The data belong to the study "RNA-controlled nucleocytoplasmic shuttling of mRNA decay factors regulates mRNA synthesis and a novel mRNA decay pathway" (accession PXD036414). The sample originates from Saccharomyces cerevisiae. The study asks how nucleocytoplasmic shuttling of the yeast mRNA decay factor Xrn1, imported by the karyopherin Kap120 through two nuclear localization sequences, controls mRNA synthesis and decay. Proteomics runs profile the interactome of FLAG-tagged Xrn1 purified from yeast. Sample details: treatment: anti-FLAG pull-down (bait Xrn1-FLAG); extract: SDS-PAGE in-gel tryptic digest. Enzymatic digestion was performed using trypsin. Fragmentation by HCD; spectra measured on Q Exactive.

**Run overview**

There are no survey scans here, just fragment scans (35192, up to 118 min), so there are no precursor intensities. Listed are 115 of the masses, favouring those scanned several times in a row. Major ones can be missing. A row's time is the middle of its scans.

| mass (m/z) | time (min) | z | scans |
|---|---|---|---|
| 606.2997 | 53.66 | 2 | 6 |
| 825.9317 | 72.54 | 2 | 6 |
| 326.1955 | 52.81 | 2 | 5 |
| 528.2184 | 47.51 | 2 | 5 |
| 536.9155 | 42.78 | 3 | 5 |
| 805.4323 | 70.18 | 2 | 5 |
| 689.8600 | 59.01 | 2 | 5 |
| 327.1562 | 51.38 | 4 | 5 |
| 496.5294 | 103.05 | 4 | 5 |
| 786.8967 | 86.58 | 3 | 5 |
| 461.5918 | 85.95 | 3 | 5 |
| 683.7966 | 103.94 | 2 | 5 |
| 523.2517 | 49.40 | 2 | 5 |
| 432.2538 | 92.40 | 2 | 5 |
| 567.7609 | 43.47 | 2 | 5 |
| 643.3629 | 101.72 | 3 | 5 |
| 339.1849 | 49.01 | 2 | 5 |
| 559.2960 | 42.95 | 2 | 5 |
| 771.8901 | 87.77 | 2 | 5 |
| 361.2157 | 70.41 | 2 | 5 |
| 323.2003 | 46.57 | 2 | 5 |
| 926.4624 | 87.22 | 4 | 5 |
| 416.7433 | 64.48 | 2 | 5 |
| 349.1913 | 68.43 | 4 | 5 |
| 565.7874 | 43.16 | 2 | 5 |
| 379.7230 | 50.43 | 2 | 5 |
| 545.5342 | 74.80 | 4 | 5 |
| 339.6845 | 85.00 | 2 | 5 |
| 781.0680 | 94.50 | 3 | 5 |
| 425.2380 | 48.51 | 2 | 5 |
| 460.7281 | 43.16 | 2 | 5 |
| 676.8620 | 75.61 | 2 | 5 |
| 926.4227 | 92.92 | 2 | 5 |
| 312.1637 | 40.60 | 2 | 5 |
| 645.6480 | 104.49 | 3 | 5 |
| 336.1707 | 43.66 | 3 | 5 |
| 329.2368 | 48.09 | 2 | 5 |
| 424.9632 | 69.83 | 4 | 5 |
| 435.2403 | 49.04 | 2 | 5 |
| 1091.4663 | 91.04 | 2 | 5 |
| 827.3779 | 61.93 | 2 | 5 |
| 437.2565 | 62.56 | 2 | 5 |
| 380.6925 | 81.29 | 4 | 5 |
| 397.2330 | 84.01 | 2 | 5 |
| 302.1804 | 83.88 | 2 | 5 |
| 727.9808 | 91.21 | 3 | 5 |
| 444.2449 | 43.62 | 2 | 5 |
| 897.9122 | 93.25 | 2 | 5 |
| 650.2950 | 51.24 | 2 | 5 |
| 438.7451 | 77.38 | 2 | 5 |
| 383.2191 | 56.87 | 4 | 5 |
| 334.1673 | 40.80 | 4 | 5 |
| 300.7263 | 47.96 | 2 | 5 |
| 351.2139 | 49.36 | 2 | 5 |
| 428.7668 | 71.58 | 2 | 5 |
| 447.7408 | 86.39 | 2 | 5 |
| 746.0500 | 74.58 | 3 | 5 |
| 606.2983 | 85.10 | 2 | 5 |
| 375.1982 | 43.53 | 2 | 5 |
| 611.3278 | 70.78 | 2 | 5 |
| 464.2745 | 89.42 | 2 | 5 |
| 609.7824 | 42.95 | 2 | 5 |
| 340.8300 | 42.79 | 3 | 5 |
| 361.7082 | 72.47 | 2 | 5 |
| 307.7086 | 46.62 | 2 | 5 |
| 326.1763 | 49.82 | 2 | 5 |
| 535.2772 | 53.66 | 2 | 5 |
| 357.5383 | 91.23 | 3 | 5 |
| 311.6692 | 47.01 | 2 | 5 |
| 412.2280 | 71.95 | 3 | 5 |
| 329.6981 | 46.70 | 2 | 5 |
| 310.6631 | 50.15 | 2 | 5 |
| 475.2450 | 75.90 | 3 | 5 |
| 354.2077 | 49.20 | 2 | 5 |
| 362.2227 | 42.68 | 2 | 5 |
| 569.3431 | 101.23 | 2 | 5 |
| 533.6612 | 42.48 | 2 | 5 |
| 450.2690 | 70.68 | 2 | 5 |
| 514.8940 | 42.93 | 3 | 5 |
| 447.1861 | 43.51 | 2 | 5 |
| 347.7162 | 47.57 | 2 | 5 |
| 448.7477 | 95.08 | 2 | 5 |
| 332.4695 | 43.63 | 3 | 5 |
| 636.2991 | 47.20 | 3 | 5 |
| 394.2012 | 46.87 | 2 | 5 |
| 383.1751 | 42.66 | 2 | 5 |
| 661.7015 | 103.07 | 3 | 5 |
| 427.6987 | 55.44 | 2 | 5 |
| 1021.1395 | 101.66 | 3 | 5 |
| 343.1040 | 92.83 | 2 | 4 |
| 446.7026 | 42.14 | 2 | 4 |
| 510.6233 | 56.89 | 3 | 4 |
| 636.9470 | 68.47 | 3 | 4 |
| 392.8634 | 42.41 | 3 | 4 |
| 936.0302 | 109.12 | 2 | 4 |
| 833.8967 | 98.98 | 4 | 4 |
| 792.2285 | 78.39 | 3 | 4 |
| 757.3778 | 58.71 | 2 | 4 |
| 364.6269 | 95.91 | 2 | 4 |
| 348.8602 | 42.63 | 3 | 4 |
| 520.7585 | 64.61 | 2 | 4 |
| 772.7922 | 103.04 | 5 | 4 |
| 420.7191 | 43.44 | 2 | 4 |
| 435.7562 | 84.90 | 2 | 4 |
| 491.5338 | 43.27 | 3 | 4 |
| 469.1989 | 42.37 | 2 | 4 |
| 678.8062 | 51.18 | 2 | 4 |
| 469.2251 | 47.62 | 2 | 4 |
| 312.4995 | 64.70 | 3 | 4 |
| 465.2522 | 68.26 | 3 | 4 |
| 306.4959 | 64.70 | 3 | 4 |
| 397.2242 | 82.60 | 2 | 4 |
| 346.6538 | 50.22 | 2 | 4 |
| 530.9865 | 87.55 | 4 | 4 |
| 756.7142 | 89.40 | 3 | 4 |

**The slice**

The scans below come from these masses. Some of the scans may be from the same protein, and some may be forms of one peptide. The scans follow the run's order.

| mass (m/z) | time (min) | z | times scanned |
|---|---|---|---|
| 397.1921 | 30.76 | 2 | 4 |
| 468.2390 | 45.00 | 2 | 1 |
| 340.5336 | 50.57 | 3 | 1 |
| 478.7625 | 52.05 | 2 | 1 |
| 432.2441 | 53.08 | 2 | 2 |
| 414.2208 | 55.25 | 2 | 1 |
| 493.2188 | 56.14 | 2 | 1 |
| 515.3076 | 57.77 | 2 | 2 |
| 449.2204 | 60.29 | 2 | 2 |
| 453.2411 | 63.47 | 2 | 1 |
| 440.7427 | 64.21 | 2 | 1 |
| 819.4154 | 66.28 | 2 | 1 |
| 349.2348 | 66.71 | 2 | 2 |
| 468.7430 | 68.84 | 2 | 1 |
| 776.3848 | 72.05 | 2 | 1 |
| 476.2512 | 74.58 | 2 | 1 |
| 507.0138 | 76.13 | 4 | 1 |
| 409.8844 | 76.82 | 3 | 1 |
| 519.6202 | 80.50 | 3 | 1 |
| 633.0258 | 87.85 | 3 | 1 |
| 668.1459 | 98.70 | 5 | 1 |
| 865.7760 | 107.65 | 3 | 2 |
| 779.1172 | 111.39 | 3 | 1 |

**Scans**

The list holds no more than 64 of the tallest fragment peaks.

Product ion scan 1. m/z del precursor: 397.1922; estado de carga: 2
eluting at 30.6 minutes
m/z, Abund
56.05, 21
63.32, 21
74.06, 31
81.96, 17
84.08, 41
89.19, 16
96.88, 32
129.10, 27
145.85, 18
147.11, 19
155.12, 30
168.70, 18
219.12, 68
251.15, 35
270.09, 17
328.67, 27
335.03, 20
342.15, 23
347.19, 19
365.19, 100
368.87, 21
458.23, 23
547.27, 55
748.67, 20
What it could be: no reliable match

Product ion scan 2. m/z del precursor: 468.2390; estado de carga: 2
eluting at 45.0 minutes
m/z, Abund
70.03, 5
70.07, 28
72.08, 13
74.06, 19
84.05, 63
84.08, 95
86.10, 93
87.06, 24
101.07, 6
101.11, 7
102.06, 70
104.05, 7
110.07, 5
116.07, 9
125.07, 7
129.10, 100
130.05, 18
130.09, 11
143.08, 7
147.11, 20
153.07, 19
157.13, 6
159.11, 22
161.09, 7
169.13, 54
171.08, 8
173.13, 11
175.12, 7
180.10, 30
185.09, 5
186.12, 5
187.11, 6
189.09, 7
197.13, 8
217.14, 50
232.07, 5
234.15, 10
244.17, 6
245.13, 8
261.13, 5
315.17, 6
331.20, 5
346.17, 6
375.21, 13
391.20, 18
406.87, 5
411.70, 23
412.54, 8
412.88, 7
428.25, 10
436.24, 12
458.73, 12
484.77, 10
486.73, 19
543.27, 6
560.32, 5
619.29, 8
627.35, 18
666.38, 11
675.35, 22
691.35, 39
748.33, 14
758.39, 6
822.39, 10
What it could be: none found

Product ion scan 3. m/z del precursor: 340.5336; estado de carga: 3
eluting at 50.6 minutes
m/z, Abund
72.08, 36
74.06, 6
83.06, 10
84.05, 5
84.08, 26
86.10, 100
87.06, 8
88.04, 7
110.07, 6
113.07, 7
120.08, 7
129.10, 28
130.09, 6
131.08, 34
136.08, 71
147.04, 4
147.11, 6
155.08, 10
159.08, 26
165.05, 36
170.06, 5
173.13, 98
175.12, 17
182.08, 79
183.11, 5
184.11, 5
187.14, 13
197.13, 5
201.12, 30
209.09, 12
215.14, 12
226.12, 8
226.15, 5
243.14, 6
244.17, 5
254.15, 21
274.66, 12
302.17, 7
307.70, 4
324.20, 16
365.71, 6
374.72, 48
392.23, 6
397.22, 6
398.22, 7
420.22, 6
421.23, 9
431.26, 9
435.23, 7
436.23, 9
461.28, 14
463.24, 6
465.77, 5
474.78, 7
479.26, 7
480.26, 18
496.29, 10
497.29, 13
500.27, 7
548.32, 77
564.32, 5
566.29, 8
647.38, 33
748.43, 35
What it could be:
1. ASITVSGTKR (near certain, 99%)
Peak labels: 86.10 -> Imm-L/I; 173.13 -> internal SI-CO; 548.32 -> y5; 374.72 -> y7++; 72.08 -> Imm-V; 748.43 -> y7; 131.08 -> a2; 647.38 -> y6; 201.12 -> internal SI; 84.08 -> Imm-K-NH3; 159.08 -> b2; 254.15 -> b3-H2O; 175.12 -> y1; 324.20 -> y6++; 461.28 -> y4; 187.14 -> internal IT-CO; 274.66 -> y5++; 215.14 -> internal IT; 431.26 -> y8++; 474.78 -> y9++; 302.17 -> internal SIT; 74.06 -> Imm-T; 365.71 -> y7-H2O++; 244.17 -> a3; 183.11 -> internal SI-H2O; 197.13 -> internal IT-H2O; 465.77 -> y9-H2O++

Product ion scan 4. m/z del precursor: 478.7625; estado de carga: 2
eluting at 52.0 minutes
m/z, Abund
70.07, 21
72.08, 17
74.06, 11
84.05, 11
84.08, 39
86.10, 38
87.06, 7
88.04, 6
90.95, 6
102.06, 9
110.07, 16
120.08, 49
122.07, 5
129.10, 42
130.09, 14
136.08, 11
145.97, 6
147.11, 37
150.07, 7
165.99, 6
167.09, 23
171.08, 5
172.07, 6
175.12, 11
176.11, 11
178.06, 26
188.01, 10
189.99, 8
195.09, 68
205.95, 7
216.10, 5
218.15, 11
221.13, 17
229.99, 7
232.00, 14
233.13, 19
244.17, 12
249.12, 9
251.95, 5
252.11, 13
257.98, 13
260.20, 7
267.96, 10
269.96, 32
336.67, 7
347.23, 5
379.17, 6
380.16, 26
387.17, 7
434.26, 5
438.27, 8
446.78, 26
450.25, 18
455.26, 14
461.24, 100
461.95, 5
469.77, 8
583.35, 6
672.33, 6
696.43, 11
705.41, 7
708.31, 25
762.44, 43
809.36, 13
What it could be:
1. GHGGTISSLK (near certain, 99%)
Peak labels: 195.09 -> b2; 762.44 -> y8; 129.10 -> y1-H2O; 84.08 -> Imm-K-NH3; 86.10 -> Imm-L/I; 147.11 -> y1; 167.09 -> a2; 450.25 -> y9++; 110.07 -> Imm-H; 130.09 -> y1-NH3; 252.11 -> b3; 74.06 -> Imm-T; 705.41 -> y7; 260.20 -> y2; 347.23 -> y3; 434.26 -> y4; 216.10 -> internal GGT

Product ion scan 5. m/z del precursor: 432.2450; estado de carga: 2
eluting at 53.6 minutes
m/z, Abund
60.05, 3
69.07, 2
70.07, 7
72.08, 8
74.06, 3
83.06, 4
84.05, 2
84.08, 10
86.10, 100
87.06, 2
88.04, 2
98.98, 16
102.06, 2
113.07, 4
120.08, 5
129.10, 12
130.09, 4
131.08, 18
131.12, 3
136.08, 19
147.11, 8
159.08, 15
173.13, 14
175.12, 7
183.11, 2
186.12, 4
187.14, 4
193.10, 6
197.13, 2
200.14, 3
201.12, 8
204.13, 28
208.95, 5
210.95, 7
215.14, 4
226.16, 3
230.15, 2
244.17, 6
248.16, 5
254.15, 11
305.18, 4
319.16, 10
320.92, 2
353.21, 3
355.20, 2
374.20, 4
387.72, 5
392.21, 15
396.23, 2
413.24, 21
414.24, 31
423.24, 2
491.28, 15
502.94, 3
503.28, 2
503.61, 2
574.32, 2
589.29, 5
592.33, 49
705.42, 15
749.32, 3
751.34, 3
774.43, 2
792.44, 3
Relative to scan 3, this peptide measures about 156.10 Da lighter. Recurring here: that scan's b2. Shifted by that mass, divided by the ion's charge: that scan's y4 to 305.18 (y3 here), y5 to 392.21 (y4 here), y6 to 491.28 (y5 here), y7 to 592.33 (y6 here), y8++ to 353.21 (y7++ here).
What it could be:
1. ASITVSGTK (near certain, 99%)
Peak labels: 86.10 -> Imm-L/I; 592.33 -> y6; 131.08 -> a2; 392.21 -> y4; 705.42 -> y7; 491.28 -> y5; 159.08 -> b2; 173.13 -> internal SI-CO; 129.10 -> y1-H2O; 254.15 -> b3-H2O; 84.08 -> Imm-K-NH3; 147.11 -> y1; 72.08 -> Imm-V; 201.12 -> internal SI; 244.17 -> a3; 248.16 -> y2; 387.72 -> y8-H2O++; 305.18 -> y3; 130.09 -> y1-NH3; 215.14 -> internal IT; 187.14 -> internal IT-CO; 374.20 -> y4-H2O; 353.21 -> y7++; 792.44 -> y8; 60.05 -> Imm-S; 74.06 -> Imm-T; 574.32 -> y6-H2O; 197.13 -> internal IT-H2O; 355.20 -> b4-H2O; 423.24 -> precursor-H2O++; 774.43 -> y8-H2O; 230.15 -> y2-H2O; 183.11 -> internal SI-H2O

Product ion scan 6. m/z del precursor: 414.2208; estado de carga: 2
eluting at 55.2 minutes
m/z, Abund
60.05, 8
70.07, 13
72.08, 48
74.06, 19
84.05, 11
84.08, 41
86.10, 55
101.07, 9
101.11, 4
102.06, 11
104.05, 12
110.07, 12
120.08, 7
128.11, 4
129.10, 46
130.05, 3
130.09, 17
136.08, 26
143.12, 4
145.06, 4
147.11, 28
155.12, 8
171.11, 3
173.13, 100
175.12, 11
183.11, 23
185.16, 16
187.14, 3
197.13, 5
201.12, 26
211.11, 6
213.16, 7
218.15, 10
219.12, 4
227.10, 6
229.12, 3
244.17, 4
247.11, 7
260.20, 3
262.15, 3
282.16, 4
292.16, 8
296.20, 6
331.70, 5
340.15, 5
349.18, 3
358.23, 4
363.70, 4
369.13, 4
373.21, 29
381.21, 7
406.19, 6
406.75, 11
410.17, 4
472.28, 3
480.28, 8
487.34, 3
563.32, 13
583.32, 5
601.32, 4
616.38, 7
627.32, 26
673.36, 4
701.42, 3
What it could be:
1. TVM(ox)VYAK (near certain, 99%)
Peak labels: 173.13 -> a2; 72.08 -> Imm-V; 129.10 -> y1-H2O; 84.08 -> Imm-K-NH3; 147.11 -> y1; 136.08 -> Imm-Y; 627.32 -> y5; 201.12 -> b2; 183.11 -> b2-H2O; 74.06 -> a1; 130.09 -> y1-NH3; 563.32 -> y5-CH4SO; 104.05 -> Imm-M; 218.15 -> y2; 480.28 -> y4; 381.21 -> y3; 247.11 -> internal VM(ox); 331.70 -> y6-CH4SO++; 363.70 -> y6++; 410.17 -> internal M(ox)VY; 101.11 -> Imm-K; 219.12 -> internal VM(ox)-CO

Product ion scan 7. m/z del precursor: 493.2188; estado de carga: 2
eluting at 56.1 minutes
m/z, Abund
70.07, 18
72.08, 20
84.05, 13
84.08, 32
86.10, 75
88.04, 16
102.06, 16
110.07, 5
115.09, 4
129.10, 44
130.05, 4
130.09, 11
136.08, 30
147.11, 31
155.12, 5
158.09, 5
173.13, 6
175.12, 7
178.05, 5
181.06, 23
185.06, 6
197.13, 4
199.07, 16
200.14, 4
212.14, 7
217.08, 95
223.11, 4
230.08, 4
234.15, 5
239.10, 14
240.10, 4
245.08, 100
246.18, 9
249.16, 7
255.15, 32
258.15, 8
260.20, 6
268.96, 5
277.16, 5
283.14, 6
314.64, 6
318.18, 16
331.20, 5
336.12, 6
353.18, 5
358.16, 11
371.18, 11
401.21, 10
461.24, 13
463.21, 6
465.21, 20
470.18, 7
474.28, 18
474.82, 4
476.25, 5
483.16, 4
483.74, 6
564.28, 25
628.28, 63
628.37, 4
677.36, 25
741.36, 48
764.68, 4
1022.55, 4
What it could be:
1. DELYM(ox)GNK (near certain, 99%)
Peak labels: 245.08 -> b2; 217.08 -> a2; 86.10 -> Imm-L/I; 628.28 -> y5; 741.36 -> y6; 129.10 -> y1-H2O; 84.08 -> Imm-K-NH3; 147.11 -> y1; 136.08 -> Imm-Y; 564.28 -> y5-CH4SO; 677.36 -> y6-CH4SO; 465.21 -> y4; 318.18 -> y3; 102.06 -> Imm-E; 88.04 -> a1; 84.05 -> Imm-E-H2O; 371.18 -> y6++; 130.09 -> y1-NH3; 358.16 -> b3; 401.21 -> y4-CH4SO; 249.16 -> internal LY-CO; 314.64 -> y5++; 277.16 -> internal LY

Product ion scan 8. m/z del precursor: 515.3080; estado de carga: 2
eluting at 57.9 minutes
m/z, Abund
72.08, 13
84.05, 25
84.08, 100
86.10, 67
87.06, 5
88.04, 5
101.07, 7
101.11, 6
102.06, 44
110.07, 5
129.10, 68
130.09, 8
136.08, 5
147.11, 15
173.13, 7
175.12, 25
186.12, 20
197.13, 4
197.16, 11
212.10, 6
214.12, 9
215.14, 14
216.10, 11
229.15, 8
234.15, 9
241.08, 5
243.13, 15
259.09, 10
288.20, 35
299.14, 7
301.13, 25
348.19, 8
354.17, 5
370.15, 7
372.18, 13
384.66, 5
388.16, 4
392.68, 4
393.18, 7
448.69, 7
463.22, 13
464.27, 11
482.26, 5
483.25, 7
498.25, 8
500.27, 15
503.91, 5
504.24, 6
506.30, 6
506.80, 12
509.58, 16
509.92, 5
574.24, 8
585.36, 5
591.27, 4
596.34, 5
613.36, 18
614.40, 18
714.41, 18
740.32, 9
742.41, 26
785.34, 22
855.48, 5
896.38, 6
What it could be:
1. ELAGKVGSIR (long shot, 35%)
2. EIKNKEIR (long shot, 25%)
Peak labels, assuming the first: 84.08 -> Imm-K-NH3; 86.10 -> Imm-L/I; 102.06 -> a1; 288.20 -> y2; 742.41 -> b8; 84.05 -> Imm-E-H2O; 175.12 -> y1; 714.41 -> a8; 243.13 -> b2; 215.14 -> a2; 72.08 -> Imm-V; 506.80 -> precursor-NH3++; 506.30 -> precursor-H2O++; 101.11 -> Imm-K; 482.26 -> b5-NH3

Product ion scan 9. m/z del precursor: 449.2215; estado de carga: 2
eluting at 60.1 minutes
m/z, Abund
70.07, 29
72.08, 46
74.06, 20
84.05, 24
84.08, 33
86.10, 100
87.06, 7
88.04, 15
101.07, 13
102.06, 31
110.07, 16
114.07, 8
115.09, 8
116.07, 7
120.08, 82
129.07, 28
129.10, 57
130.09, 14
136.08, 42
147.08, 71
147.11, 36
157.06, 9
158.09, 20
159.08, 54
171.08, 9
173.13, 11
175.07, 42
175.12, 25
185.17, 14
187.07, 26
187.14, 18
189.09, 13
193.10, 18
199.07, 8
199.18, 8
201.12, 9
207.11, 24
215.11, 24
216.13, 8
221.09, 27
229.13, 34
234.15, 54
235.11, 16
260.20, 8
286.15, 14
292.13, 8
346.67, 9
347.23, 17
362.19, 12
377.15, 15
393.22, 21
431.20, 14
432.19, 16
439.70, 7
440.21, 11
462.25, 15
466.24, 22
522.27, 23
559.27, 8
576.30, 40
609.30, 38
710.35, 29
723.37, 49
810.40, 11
What it could be:
1. SSFNDISK (near certain, 99%)
Peak labels: 86.10 -> Imm-L/I; 120.08 -> Imm-F; 147.08 -> a2; 129.10 -> y1-H2O; 234.15 -> y2; 723.37 -> y6; 175.07 -> b2; 576.30 -> y5; 147.11 -> y1; 84.08 -> Imm-K-NH3; 347.23 -> y3; 377.15 -> internal FND; 88.04 -> Imm-D; 462.25 -> y4; 130.09 -> y1-NH3; 362.19 -> y6++; 810.40 -> y7; 157.06 -> b2-H2O; 559.27 -> y5-NH3; 216.13 -> y2-H2O; 87.06 -> Imm-N
Likely also present: DATSEAFR [z=2] - 175.12 -> y1; 187.07 -> b2; 393.22 -> y3; 522.27 -> y4; 609.30 -> y5; 710.35 -> y6

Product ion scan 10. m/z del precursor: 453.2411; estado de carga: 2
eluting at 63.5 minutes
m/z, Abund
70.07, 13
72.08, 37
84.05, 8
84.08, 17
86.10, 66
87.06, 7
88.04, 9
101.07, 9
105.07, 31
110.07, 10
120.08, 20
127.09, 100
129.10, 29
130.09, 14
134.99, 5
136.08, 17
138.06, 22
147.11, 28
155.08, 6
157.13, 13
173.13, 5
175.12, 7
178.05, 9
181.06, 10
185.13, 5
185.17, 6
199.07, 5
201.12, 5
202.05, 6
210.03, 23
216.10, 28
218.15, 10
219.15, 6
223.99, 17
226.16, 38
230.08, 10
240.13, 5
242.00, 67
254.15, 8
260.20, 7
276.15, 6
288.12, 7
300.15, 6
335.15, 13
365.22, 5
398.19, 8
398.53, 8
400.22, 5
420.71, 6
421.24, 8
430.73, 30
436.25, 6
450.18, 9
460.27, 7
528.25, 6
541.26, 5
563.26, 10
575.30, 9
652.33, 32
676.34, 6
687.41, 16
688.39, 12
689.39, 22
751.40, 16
What it could be:
1. (cam)-PVSEAFAK (very likely, 85%)
Peak labels: 127.09 -> a1; 226.16 -> a2; 72.08 -> Imm-V; 652.33 -> y6; 129.10 -> y1-H2O; 147.11 -> y1; 120.08 -> Imm-F; 84.08 -> Imm-K-NH3; 751.40 -> y7; 130.09 -> y1-NH3; 70.07 -> Imm-P; 218.15 -> y2; 254.15 -> b2; 84.05 -> Imm-E-H2O; 288.12 -> internal SEA; 155.08 -> b1; 436.25 -> y4; 201.12 -> y2-NH3; 365.22 -> y3; 541.26 -> b5

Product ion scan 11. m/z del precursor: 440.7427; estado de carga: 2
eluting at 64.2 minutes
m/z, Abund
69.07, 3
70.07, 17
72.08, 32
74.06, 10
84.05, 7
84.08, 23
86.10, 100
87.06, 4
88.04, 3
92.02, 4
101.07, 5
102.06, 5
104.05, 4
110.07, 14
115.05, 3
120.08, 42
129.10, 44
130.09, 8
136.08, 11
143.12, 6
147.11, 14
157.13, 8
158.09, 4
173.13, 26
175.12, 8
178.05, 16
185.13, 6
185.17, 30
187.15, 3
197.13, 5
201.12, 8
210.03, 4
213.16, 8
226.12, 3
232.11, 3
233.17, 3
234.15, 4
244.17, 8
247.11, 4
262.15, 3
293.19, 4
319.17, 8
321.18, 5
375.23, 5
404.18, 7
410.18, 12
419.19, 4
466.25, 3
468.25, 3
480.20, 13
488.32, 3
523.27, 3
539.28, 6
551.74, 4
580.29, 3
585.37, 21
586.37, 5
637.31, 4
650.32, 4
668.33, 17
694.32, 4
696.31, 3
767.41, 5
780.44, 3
What it could be:
1. IVEAFSSK (near certain, 99%)
Peak labels: 86.10 -> Imm-L/I; 129.10 -> y1-H2O; 120.08 -> Imm-F; 72.08 -> Imm-V; 185.17 -> a2; 84.08 -> Imm-K-NH3; 668.33 -> y6; 147.11 -> y1; 130.09 -> y1-NH3; 213.16 -> b2; 84.05 -> Imm-E-H2O; 102.06 -> Imm-E; 321.18 -> y3; 234.15 -> y2; 650.32 -> y6-H2O; 468.25 -> y4
Likely also present: HGGGGGGFGGGGFGSR [z=3] - 175.12 -> y1; 262.15 -> y2; 319.17 -> y3; 466.25 -> y4; 480.20 -> b7; 523.27 -> y5; 580.29 -> y6; 637.31 -> y7

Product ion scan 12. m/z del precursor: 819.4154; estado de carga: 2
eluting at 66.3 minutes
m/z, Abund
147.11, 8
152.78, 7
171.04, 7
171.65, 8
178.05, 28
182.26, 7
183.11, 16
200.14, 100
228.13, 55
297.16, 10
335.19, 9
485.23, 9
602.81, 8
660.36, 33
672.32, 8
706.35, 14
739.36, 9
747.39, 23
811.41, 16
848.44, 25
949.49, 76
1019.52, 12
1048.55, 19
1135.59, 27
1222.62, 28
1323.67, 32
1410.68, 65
What it could be:
1. NISTSSVTTSPVESTK (near certain, 99%)
Peak labels: 200.14 -> a2; 949.49 -> y9; 1410.68 -> y14; 228.13 -> b2; 660.36 -> y6; 1323.67 -> y13; 1222.62 -> y12; 1135.59 -> y11; 848.44 -> y8; 747.39 -> y7; 1048.55 -> y10; 297.16 -> b3-H2O; 335.19 -> y3; 485.23 -> b5-H2O; 602.81 -> y12-H2O++; 672.32 -> b7-NH3; 147.11 -> y1

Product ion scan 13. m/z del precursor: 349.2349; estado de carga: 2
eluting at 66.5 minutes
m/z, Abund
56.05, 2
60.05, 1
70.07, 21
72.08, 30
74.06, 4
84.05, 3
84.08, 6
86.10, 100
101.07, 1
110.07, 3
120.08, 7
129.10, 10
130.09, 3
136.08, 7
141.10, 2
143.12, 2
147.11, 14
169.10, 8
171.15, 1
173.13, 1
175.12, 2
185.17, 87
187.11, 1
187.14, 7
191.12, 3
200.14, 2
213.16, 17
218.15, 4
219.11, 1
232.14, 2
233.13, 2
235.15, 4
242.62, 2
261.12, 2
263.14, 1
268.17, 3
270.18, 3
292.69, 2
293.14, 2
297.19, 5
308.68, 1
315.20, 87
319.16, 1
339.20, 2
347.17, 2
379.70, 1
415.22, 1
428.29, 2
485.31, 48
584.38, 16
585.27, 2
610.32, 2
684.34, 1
What it could be:
1. LVGIPAK (near certain, 99%)
Peak labels: 86.10 -> Imm-L/I; 315.20 -> y3; 185.17 -> a2; 485.31 -> y5; 72.08 -> Imm-V; 70.07 -> Imm-P; 213.16 -> b2; 584.38 -> y6; 147.11 -> y1; 129.10 -> y1-H2O; 169.10 -> internal PA; 84.08 -> Imm-K-NH3; 297.19 -> y3-H2O; 218.15 -> y2; 130.09 -> y1-NH3; 270.18 -> b3; 268.17 -> internal GIP; 141.10 -> internal PA-CO; 292.69 -> y6++; 339.20 -> internal GIPA; 428.29 -> y4; 200.14 -> y2-H2O

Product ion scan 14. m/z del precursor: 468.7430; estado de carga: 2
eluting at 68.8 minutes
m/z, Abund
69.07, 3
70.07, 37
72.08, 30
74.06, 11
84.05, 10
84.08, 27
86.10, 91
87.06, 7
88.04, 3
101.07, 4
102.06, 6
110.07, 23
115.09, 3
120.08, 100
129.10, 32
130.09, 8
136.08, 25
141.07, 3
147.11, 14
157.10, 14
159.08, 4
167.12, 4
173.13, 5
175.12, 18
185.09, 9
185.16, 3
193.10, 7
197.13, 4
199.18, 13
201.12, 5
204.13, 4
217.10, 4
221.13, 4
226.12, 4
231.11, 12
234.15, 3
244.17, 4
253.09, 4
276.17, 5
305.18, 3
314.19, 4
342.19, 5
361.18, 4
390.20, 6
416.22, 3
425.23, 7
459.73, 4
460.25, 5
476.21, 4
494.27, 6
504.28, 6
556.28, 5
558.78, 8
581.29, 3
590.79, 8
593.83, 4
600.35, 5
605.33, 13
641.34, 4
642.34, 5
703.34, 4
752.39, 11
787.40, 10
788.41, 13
What it could be:
1. SPFTVETR (near certain, 99%)
Peak labels: 120.08 -> Imm-F; 70.07 -> Imm-P; 72.08 -> Imm-V; 175.12 -> y1; 157.10 -> a2; 605.33 -> y5; 752.39 -> y6; 74.06 -> Imm-T; 84.05 -> Imm-E-H2O; 185.09 -> b2; 425.23 -> y7++; 504.28 -> y4; 102.06 -> Imm-E; 276.17 -> y2; 416.22 -> y7-H2O++

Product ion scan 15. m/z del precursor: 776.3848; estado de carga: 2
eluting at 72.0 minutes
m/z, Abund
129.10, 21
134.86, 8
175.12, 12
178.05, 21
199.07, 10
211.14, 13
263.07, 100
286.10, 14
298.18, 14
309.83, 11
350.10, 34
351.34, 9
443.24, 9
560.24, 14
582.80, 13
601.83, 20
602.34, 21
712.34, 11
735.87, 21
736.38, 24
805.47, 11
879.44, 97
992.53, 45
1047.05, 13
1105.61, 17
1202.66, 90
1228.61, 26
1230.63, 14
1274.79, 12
What it could be:
1. M(ox)DSPLITTENSTVK (very likely, 90%)
Peak labels: 263.07 -> b2; 879.44 -> y8; 1202.66 -> y11; 992.53 -> y9; 350.10 -> b3; 602.34 -> y11++ iso1; 129.10 -> y1-H2O; 601.83 -> y11++; 1105.61 -> y10; 298.18 -> internal SPL; 286.10 -> b3-CH4SO; 560.24 -> b5; 211.14 -> internal PL; 199.07 -> b2-CH4SO

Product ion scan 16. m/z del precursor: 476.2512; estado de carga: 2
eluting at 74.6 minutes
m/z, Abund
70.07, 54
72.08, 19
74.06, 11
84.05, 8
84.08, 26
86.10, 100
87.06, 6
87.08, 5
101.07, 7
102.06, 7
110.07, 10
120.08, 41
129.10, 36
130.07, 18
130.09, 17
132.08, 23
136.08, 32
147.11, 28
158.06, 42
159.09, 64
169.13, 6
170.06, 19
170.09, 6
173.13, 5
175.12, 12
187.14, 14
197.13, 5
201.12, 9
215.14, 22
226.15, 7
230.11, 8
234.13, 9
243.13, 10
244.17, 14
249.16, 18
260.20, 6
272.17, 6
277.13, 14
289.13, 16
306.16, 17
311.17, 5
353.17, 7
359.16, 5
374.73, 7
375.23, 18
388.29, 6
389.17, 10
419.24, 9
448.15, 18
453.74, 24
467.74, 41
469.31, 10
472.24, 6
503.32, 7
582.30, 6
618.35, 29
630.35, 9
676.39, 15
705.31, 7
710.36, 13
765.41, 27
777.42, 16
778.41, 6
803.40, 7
What it could be:
1. WFDDKIK (near certain, 99%)
Peak labels: 86.10 -> Imm-L/I; 159.09 -> Imm-W; 120.08 -> Imm-F; 467.74 -> precursor-NH3++; 129.10 -> y1-H2O; 618.35 -> y5; 147.11 -> y1; 765.41 -> y6; 84.08 -> Imm-K-NH3; 306.16 -> a2; 130.09 -> y1-NH3; 503.32 -> y4; 260.20 -> y2; 472.24 -> internal DDKI; 388.29 -> y3; 359.16 -> internal DDK

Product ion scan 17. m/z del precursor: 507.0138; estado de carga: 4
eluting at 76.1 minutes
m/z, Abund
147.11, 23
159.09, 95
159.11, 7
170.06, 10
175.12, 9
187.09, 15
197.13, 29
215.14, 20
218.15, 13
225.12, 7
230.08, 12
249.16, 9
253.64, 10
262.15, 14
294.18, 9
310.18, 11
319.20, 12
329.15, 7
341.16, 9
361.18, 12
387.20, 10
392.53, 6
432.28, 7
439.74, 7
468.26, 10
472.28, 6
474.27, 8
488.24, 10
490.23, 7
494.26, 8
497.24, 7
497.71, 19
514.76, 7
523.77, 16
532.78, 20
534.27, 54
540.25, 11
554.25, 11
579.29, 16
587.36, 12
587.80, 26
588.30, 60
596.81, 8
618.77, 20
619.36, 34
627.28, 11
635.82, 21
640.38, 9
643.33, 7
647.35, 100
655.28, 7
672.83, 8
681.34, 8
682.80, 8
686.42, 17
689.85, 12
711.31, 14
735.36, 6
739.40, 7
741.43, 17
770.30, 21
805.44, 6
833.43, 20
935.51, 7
What it could be:
1. TREFLWQEGHTAHLTAK (near certain, 99%)
Peak labels: 647.35 -> b5; 159.09 -> Imm-W; 588.30 -> y11-NH3++; 534.27 -> b4; 619.36 -> a5; 197.13 -> internal LT-H2O; 587.80 -> y11-H2O++; 147.11 -> y1; 215.14 -> internal LT; 833.43 -> b6; 532.78 -> y10++; 741.43 -> y7; 523.77 -> y10-H2O++; 218.15 -> y2; 689.85 -> y12++; 319.20 -> y3; 468.26 -> y9++; 387.20 -> b3; 640.38 -> y6; 596.81 -> y11++; 681.34 -> y12-NH3++; 935.51 -> y9; 439.74 -> y8++; 432.28 -> y4; 805.44 -> a6

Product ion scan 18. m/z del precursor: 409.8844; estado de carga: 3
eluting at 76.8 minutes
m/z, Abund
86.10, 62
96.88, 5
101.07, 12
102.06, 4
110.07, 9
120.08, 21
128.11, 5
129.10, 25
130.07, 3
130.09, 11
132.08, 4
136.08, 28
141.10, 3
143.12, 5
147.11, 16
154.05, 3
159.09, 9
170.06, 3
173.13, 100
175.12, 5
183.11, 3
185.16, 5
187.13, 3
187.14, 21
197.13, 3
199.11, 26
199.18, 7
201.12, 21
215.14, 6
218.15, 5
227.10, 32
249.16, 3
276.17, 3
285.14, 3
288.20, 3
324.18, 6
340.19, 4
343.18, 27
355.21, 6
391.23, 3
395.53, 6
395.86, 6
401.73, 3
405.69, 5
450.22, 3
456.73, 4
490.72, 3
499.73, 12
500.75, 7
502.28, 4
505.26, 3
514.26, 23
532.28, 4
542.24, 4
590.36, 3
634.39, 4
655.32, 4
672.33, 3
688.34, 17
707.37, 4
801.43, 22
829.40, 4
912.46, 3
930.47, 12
What it could be:
1. TVPELGEFHAK (near certain, 99%)
Peak labels: 173.13 -> a2; 86.10 -> Imm-L/I; 227.10 -> internal PE; 343.18 -> y9+++; 199.11 -> internal PE-CO; 129.10 -> y1-H2O; 514.26 -> y9++; 801.43 -> y7; 120.08 -> Imm-F; 201.12 -> b2; 688.34 -> y6; 147.11 -> y1; 930.47 -> y8; 130.09 -> y1-NH3; 110.07 -> Imm-H; 355.21 -> y3; 218.15 -> y2; 340.19 -> internal PEL; 456.73 -> y8-H2O++; 502.28 -> y4; 102.06 -> Imm-E; 183.11 -> b2-H2O; 912.46 -> y8-H2O; 197.13 -> internal VP; 285.14 -> internal FH; 505.26 -> y9-H2O++

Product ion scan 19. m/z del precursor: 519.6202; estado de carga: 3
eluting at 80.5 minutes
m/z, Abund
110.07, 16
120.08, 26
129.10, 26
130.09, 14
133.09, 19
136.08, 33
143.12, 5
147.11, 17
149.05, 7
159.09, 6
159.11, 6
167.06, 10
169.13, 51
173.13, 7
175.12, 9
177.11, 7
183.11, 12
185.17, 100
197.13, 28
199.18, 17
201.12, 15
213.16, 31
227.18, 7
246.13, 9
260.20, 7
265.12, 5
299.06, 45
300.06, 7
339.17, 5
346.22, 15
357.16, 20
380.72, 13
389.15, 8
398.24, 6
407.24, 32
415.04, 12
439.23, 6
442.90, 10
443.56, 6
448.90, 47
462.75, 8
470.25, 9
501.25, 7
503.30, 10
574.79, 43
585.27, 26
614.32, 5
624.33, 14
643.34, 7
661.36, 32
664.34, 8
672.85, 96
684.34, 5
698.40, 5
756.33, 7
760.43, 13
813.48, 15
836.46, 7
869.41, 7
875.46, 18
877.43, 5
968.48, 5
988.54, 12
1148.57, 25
What it could be:
1. VLPVC(cam)LDVGTNNKK (near certain, 99%)
Peak labels: 185.17 -> a2; 672.85 -> y12++; 169.13 -> internal PV-CO; 448.90 -> y12+++; 574.79 -> y10++; 661.36 -> y6; 213.16 -> b2; 197.13 -> internal PV; 129.10 -> y1-H2O; 1148.57 -> y10; 357.16 -> internal PVC(cam); 875.46 -> y8; 147.11 -> y1; 624.33 -> y11++; 130.09 -> y1-NH3; 380.72 -> y7++; 760.43 -> y7; 988.54 -> y9; 503.30 -> y4; 470.25 -> internal LPVC(cam); 664.34 -> y12-NH3++; 389.15 -> internal C(cam)LD; 684.34 -> internal PVC(cam)LDV

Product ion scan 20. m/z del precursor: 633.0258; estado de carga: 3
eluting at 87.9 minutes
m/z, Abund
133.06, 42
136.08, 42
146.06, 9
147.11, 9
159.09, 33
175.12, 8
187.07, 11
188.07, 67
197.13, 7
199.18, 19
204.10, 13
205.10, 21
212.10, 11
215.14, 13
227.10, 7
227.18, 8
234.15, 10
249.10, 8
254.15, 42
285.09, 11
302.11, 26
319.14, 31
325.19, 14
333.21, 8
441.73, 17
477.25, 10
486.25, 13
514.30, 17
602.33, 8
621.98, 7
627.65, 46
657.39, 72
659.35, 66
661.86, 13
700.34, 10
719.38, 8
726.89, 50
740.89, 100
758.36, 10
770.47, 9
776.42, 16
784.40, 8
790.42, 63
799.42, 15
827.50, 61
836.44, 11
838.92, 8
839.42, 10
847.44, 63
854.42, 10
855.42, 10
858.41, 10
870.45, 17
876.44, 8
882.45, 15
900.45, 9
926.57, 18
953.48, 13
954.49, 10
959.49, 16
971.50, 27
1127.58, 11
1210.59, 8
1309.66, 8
What it could be:
1. YIGHSAAVTAVGLPNIVSK (near certain, 99%)
Peak labels: 657.39 -> y6; 827.50 -> y8; 136.08 -> Imm-Y; 971.50 -> b10; 926.57 -> y9; 441.73 -> b9-H2O++; 799.42 -> b8; 882.45 -> b9-H2O; 325.19 -> internal LPN; 215.14 -> y4-NH3++; 953.48 -> b10-H2O; 486.25 -> b10++; 1127.58 -> b12; 477.25 -> b10-H2O++; 700.34 -> b7; 234.15 -> y2; 147.11 -> y1; 900.45 -> b9; 770.47 -> y7; 333.21 -> y3

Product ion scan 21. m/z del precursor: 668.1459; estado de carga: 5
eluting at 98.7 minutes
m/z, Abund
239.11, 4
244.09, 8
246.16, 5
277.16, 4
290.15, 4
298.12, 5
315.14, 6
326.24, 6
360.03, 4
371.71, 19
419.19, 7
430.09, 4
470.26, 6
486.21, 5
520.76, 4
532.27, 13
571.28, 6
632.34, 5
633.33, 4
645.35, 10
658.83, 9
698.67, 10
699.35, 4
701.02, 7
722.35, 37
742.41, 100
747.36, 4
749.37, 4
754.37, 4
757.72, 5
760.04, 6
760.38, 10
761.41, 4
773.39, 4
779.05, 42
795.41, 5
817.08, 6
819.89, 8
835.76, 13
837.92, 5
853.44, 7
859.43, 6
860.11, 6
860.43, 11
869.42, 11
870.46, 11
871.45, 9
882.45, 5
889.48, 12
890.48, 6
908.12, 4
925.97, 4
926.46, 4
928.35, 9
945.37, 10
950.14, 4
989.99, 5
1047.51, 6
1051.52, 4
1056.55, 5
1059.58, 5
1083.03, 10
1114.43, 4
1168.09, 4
What it could be:
1. VLIYGAGSAGLGIADQIVNHM(ox)VTHGVDKEEAR (near certain, 99%)
Peak labels: 779.05 -> y21+++; 722.35 -> y19+++; 835.76 -> y23+++; 889.48 -> b10; 869.42 -> y15++; 1083.03 -> y19++; 698.67 -> y18+++; 760.38 -> y20+++ iso1; 819.89 -> y14++; 1047.51 -> y18++; 571.28 -> y10++; 859.43 -> y24+++; 326.24 -> b3; 760.04 -> y20+++; 632.34 -> y5; 246.16 -> y2; 989.99 -> y17++; 1059.58 -> b12; 1168.09 -> y21++; 925.97 -> y16++; 950.14 -> y28+++; 747.36 -> y6; 761.41 -> b8; 520.76 -> y9++

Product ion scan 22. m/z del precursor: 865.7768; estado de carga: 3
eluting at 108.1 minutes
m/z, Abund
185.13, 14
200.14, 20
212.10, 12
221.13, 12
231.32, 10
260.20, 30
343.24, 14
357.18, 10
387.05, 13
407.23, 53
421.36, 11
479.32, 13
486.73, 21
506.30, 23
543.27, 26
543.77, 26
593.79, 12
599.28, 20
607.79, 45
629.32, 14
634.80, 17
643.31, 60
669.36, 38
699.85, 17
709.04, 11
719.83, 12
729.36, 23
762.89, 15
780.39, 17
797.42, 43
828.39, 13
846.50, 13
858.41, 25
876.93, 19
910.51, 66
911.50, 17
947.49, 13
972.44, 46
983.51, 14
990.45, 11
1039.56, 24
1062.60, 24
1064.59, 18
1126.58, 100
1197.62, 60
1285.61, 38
What it could be:
1. KPM(ox)NEIENLEALASEIQYVM(ox)LK (near certain, 99%)
Peak labels: 1126.58 -> y9; 910.51 -> y7; 1197.62 -> y10; 643.31 -> b11++; 407.23 -> y3; 972.44 -> b8; 607.79 -> b10++; 797.42 -> y6; 669.36 -> y5; 1285.61 -> b11; 260.20 -> y2; 543.77 -> b9++ iso1; 543.27 -> b9++; 858.41 -> b7; 1039.56 -> y8; 506.30 -> y4; 729.36 -> b6; 486.73 -> b8++; 599.28 -> b10-NH3++; 699.85 -> b12++; 780.39 -> y6-NH3; 634.80 -> b11-NH3++; 185.13 -> internal AL; 343.24 -> y3-CH4SO; 357.18 -> internal NEI

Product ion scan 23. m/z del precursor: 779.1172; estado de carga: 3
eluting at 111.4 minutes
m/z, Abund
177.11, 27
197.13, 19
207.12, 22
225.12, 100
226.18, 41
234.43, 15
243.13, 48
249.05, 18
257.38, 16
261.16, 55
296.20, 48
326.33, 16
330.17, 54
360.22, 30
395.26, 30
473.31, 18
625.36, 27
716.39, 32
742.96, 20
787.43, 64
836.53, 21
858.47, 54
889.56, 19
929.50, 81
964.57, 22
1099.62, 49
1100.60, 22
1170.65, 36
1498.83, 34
What it could be:
1. (ac)-SLSPVVVIGTGLAGLAAANELVNK (near certain, 99%)
Peak labels: 225.12 -> b2-H2O; 929.50 -> y9; 787.43 -> y7; 261.16 -> y2; 858.47 -> y8; 330.17 -> b3; 1099.62 -> y11; 296.20 -> internal PVV; 243.13 -> b2; 1170.65 -> y12; 1498.83 -> y16; 716.39 -> y6; 360.22 -> y3; 395.26 -> internal PVVV; 625.36 -> b6; 197.13 -> internal PV; 473.31 -> y4

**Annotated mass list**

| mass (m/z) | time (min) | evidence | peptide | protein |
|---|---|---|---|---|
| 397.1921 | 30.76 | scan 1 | no label | - |
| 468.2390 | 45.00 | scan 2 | no label | - |
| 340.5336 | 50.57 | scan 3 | ASITVSGTKR | SRO9 |
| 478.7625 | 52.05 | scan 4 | GHGGTISSLK | UTP13 |
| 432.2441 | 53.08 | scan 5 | ASITVSGTK | SRO9 |
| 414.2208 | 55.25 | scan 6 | TVM(ox)VYAK | VTC4 |
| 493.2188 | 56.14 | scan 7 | DELYM(ox)GNK | MAE1 |
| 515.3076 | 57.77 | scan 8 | ELAGKVGSIR (only a guess) | - |
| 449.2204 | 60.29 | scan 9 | SSFNDISK | NIP1 |
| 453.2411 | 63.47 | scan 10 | (cam)-PVSEAFAK | YHR020W |
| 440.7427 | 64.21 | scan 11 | IVEAFSSK | GEA1 |
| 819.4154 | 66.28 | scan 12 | NISTSSVTTSPVESTK | MON2 |
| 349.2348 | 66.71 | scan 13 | LVGIPAK | SSC1 |
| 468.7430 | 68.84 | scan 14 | SPFTVETR | CWC22 |
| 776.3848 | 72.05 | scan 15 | M(ox)DSPLITTENSTVK | MON2 |
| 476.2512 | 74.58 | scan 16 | WFDDKIK | YHR020W |
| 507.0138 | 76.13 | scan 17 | TREFLWQEGHTAHLTAK | YHR020W |
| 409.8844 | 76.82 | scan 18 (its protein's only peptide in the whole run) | TVPELGEFHAK | TPS2 (rests on one peptide) |
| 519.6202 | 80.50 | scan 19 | VLPVC(cam)LDVGTNNKK | MAE1 |
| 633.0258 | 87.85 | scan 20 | YIGHSAAVTAVGLPNIVSK | UTP13 |
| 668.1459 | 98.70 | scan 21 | VLIYGAGSAGLGIADQIVNHM(ox)VTHGVDKEEAR | MAE1 |
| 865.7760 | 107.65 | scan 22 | KPM(ox)NEIENLEALASEIQYVM(ox)LK | VTC4 |
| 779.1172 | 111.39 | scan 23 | (ac)-SLSPVVVIGTGLAGLAAANELVNK | FRD1 |

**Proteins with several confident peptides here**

- Scans 3 and 5: 2 peptides of RNA-binding protein SRO9 (SRO9, P25567). These scans cover residues 85-94 of its 434 residues.
- Scans 4 and 20: 2 peptides of U3 small nucleolar RNA-associated protein 13 (UTP13, Q05946). These scans cover residues 142-151 and 430-448 of its 817 residues.
- Scans 6 and 22: 2 peptides of Vacuolar transporter chaperone complex subunit 4 (VTC4, P47075). These scans cover residues 327-348 and 674-680 of its 721 residues.
- Scans 7, 19 and 21: 3 peptides of NAD-dependent malic enzyme, mitochondrial (MAE1, P36013). These scans cover residues 274-287, 291-298 and 382-413 of its 669 residues.
- Scans 10, 16 and 17: 3 peptides of Putative proline--tRNA ligase YHR020W (YHR020W, P38708). These scans cover residues 2-9, 234-240 and 335-351 of its 688 residues.
- Scans 12 and 15: 2 peptides of Protein MON2 (MON2, P48563). These scans cover residues 396-409 and 562-577 of its 1636 residues.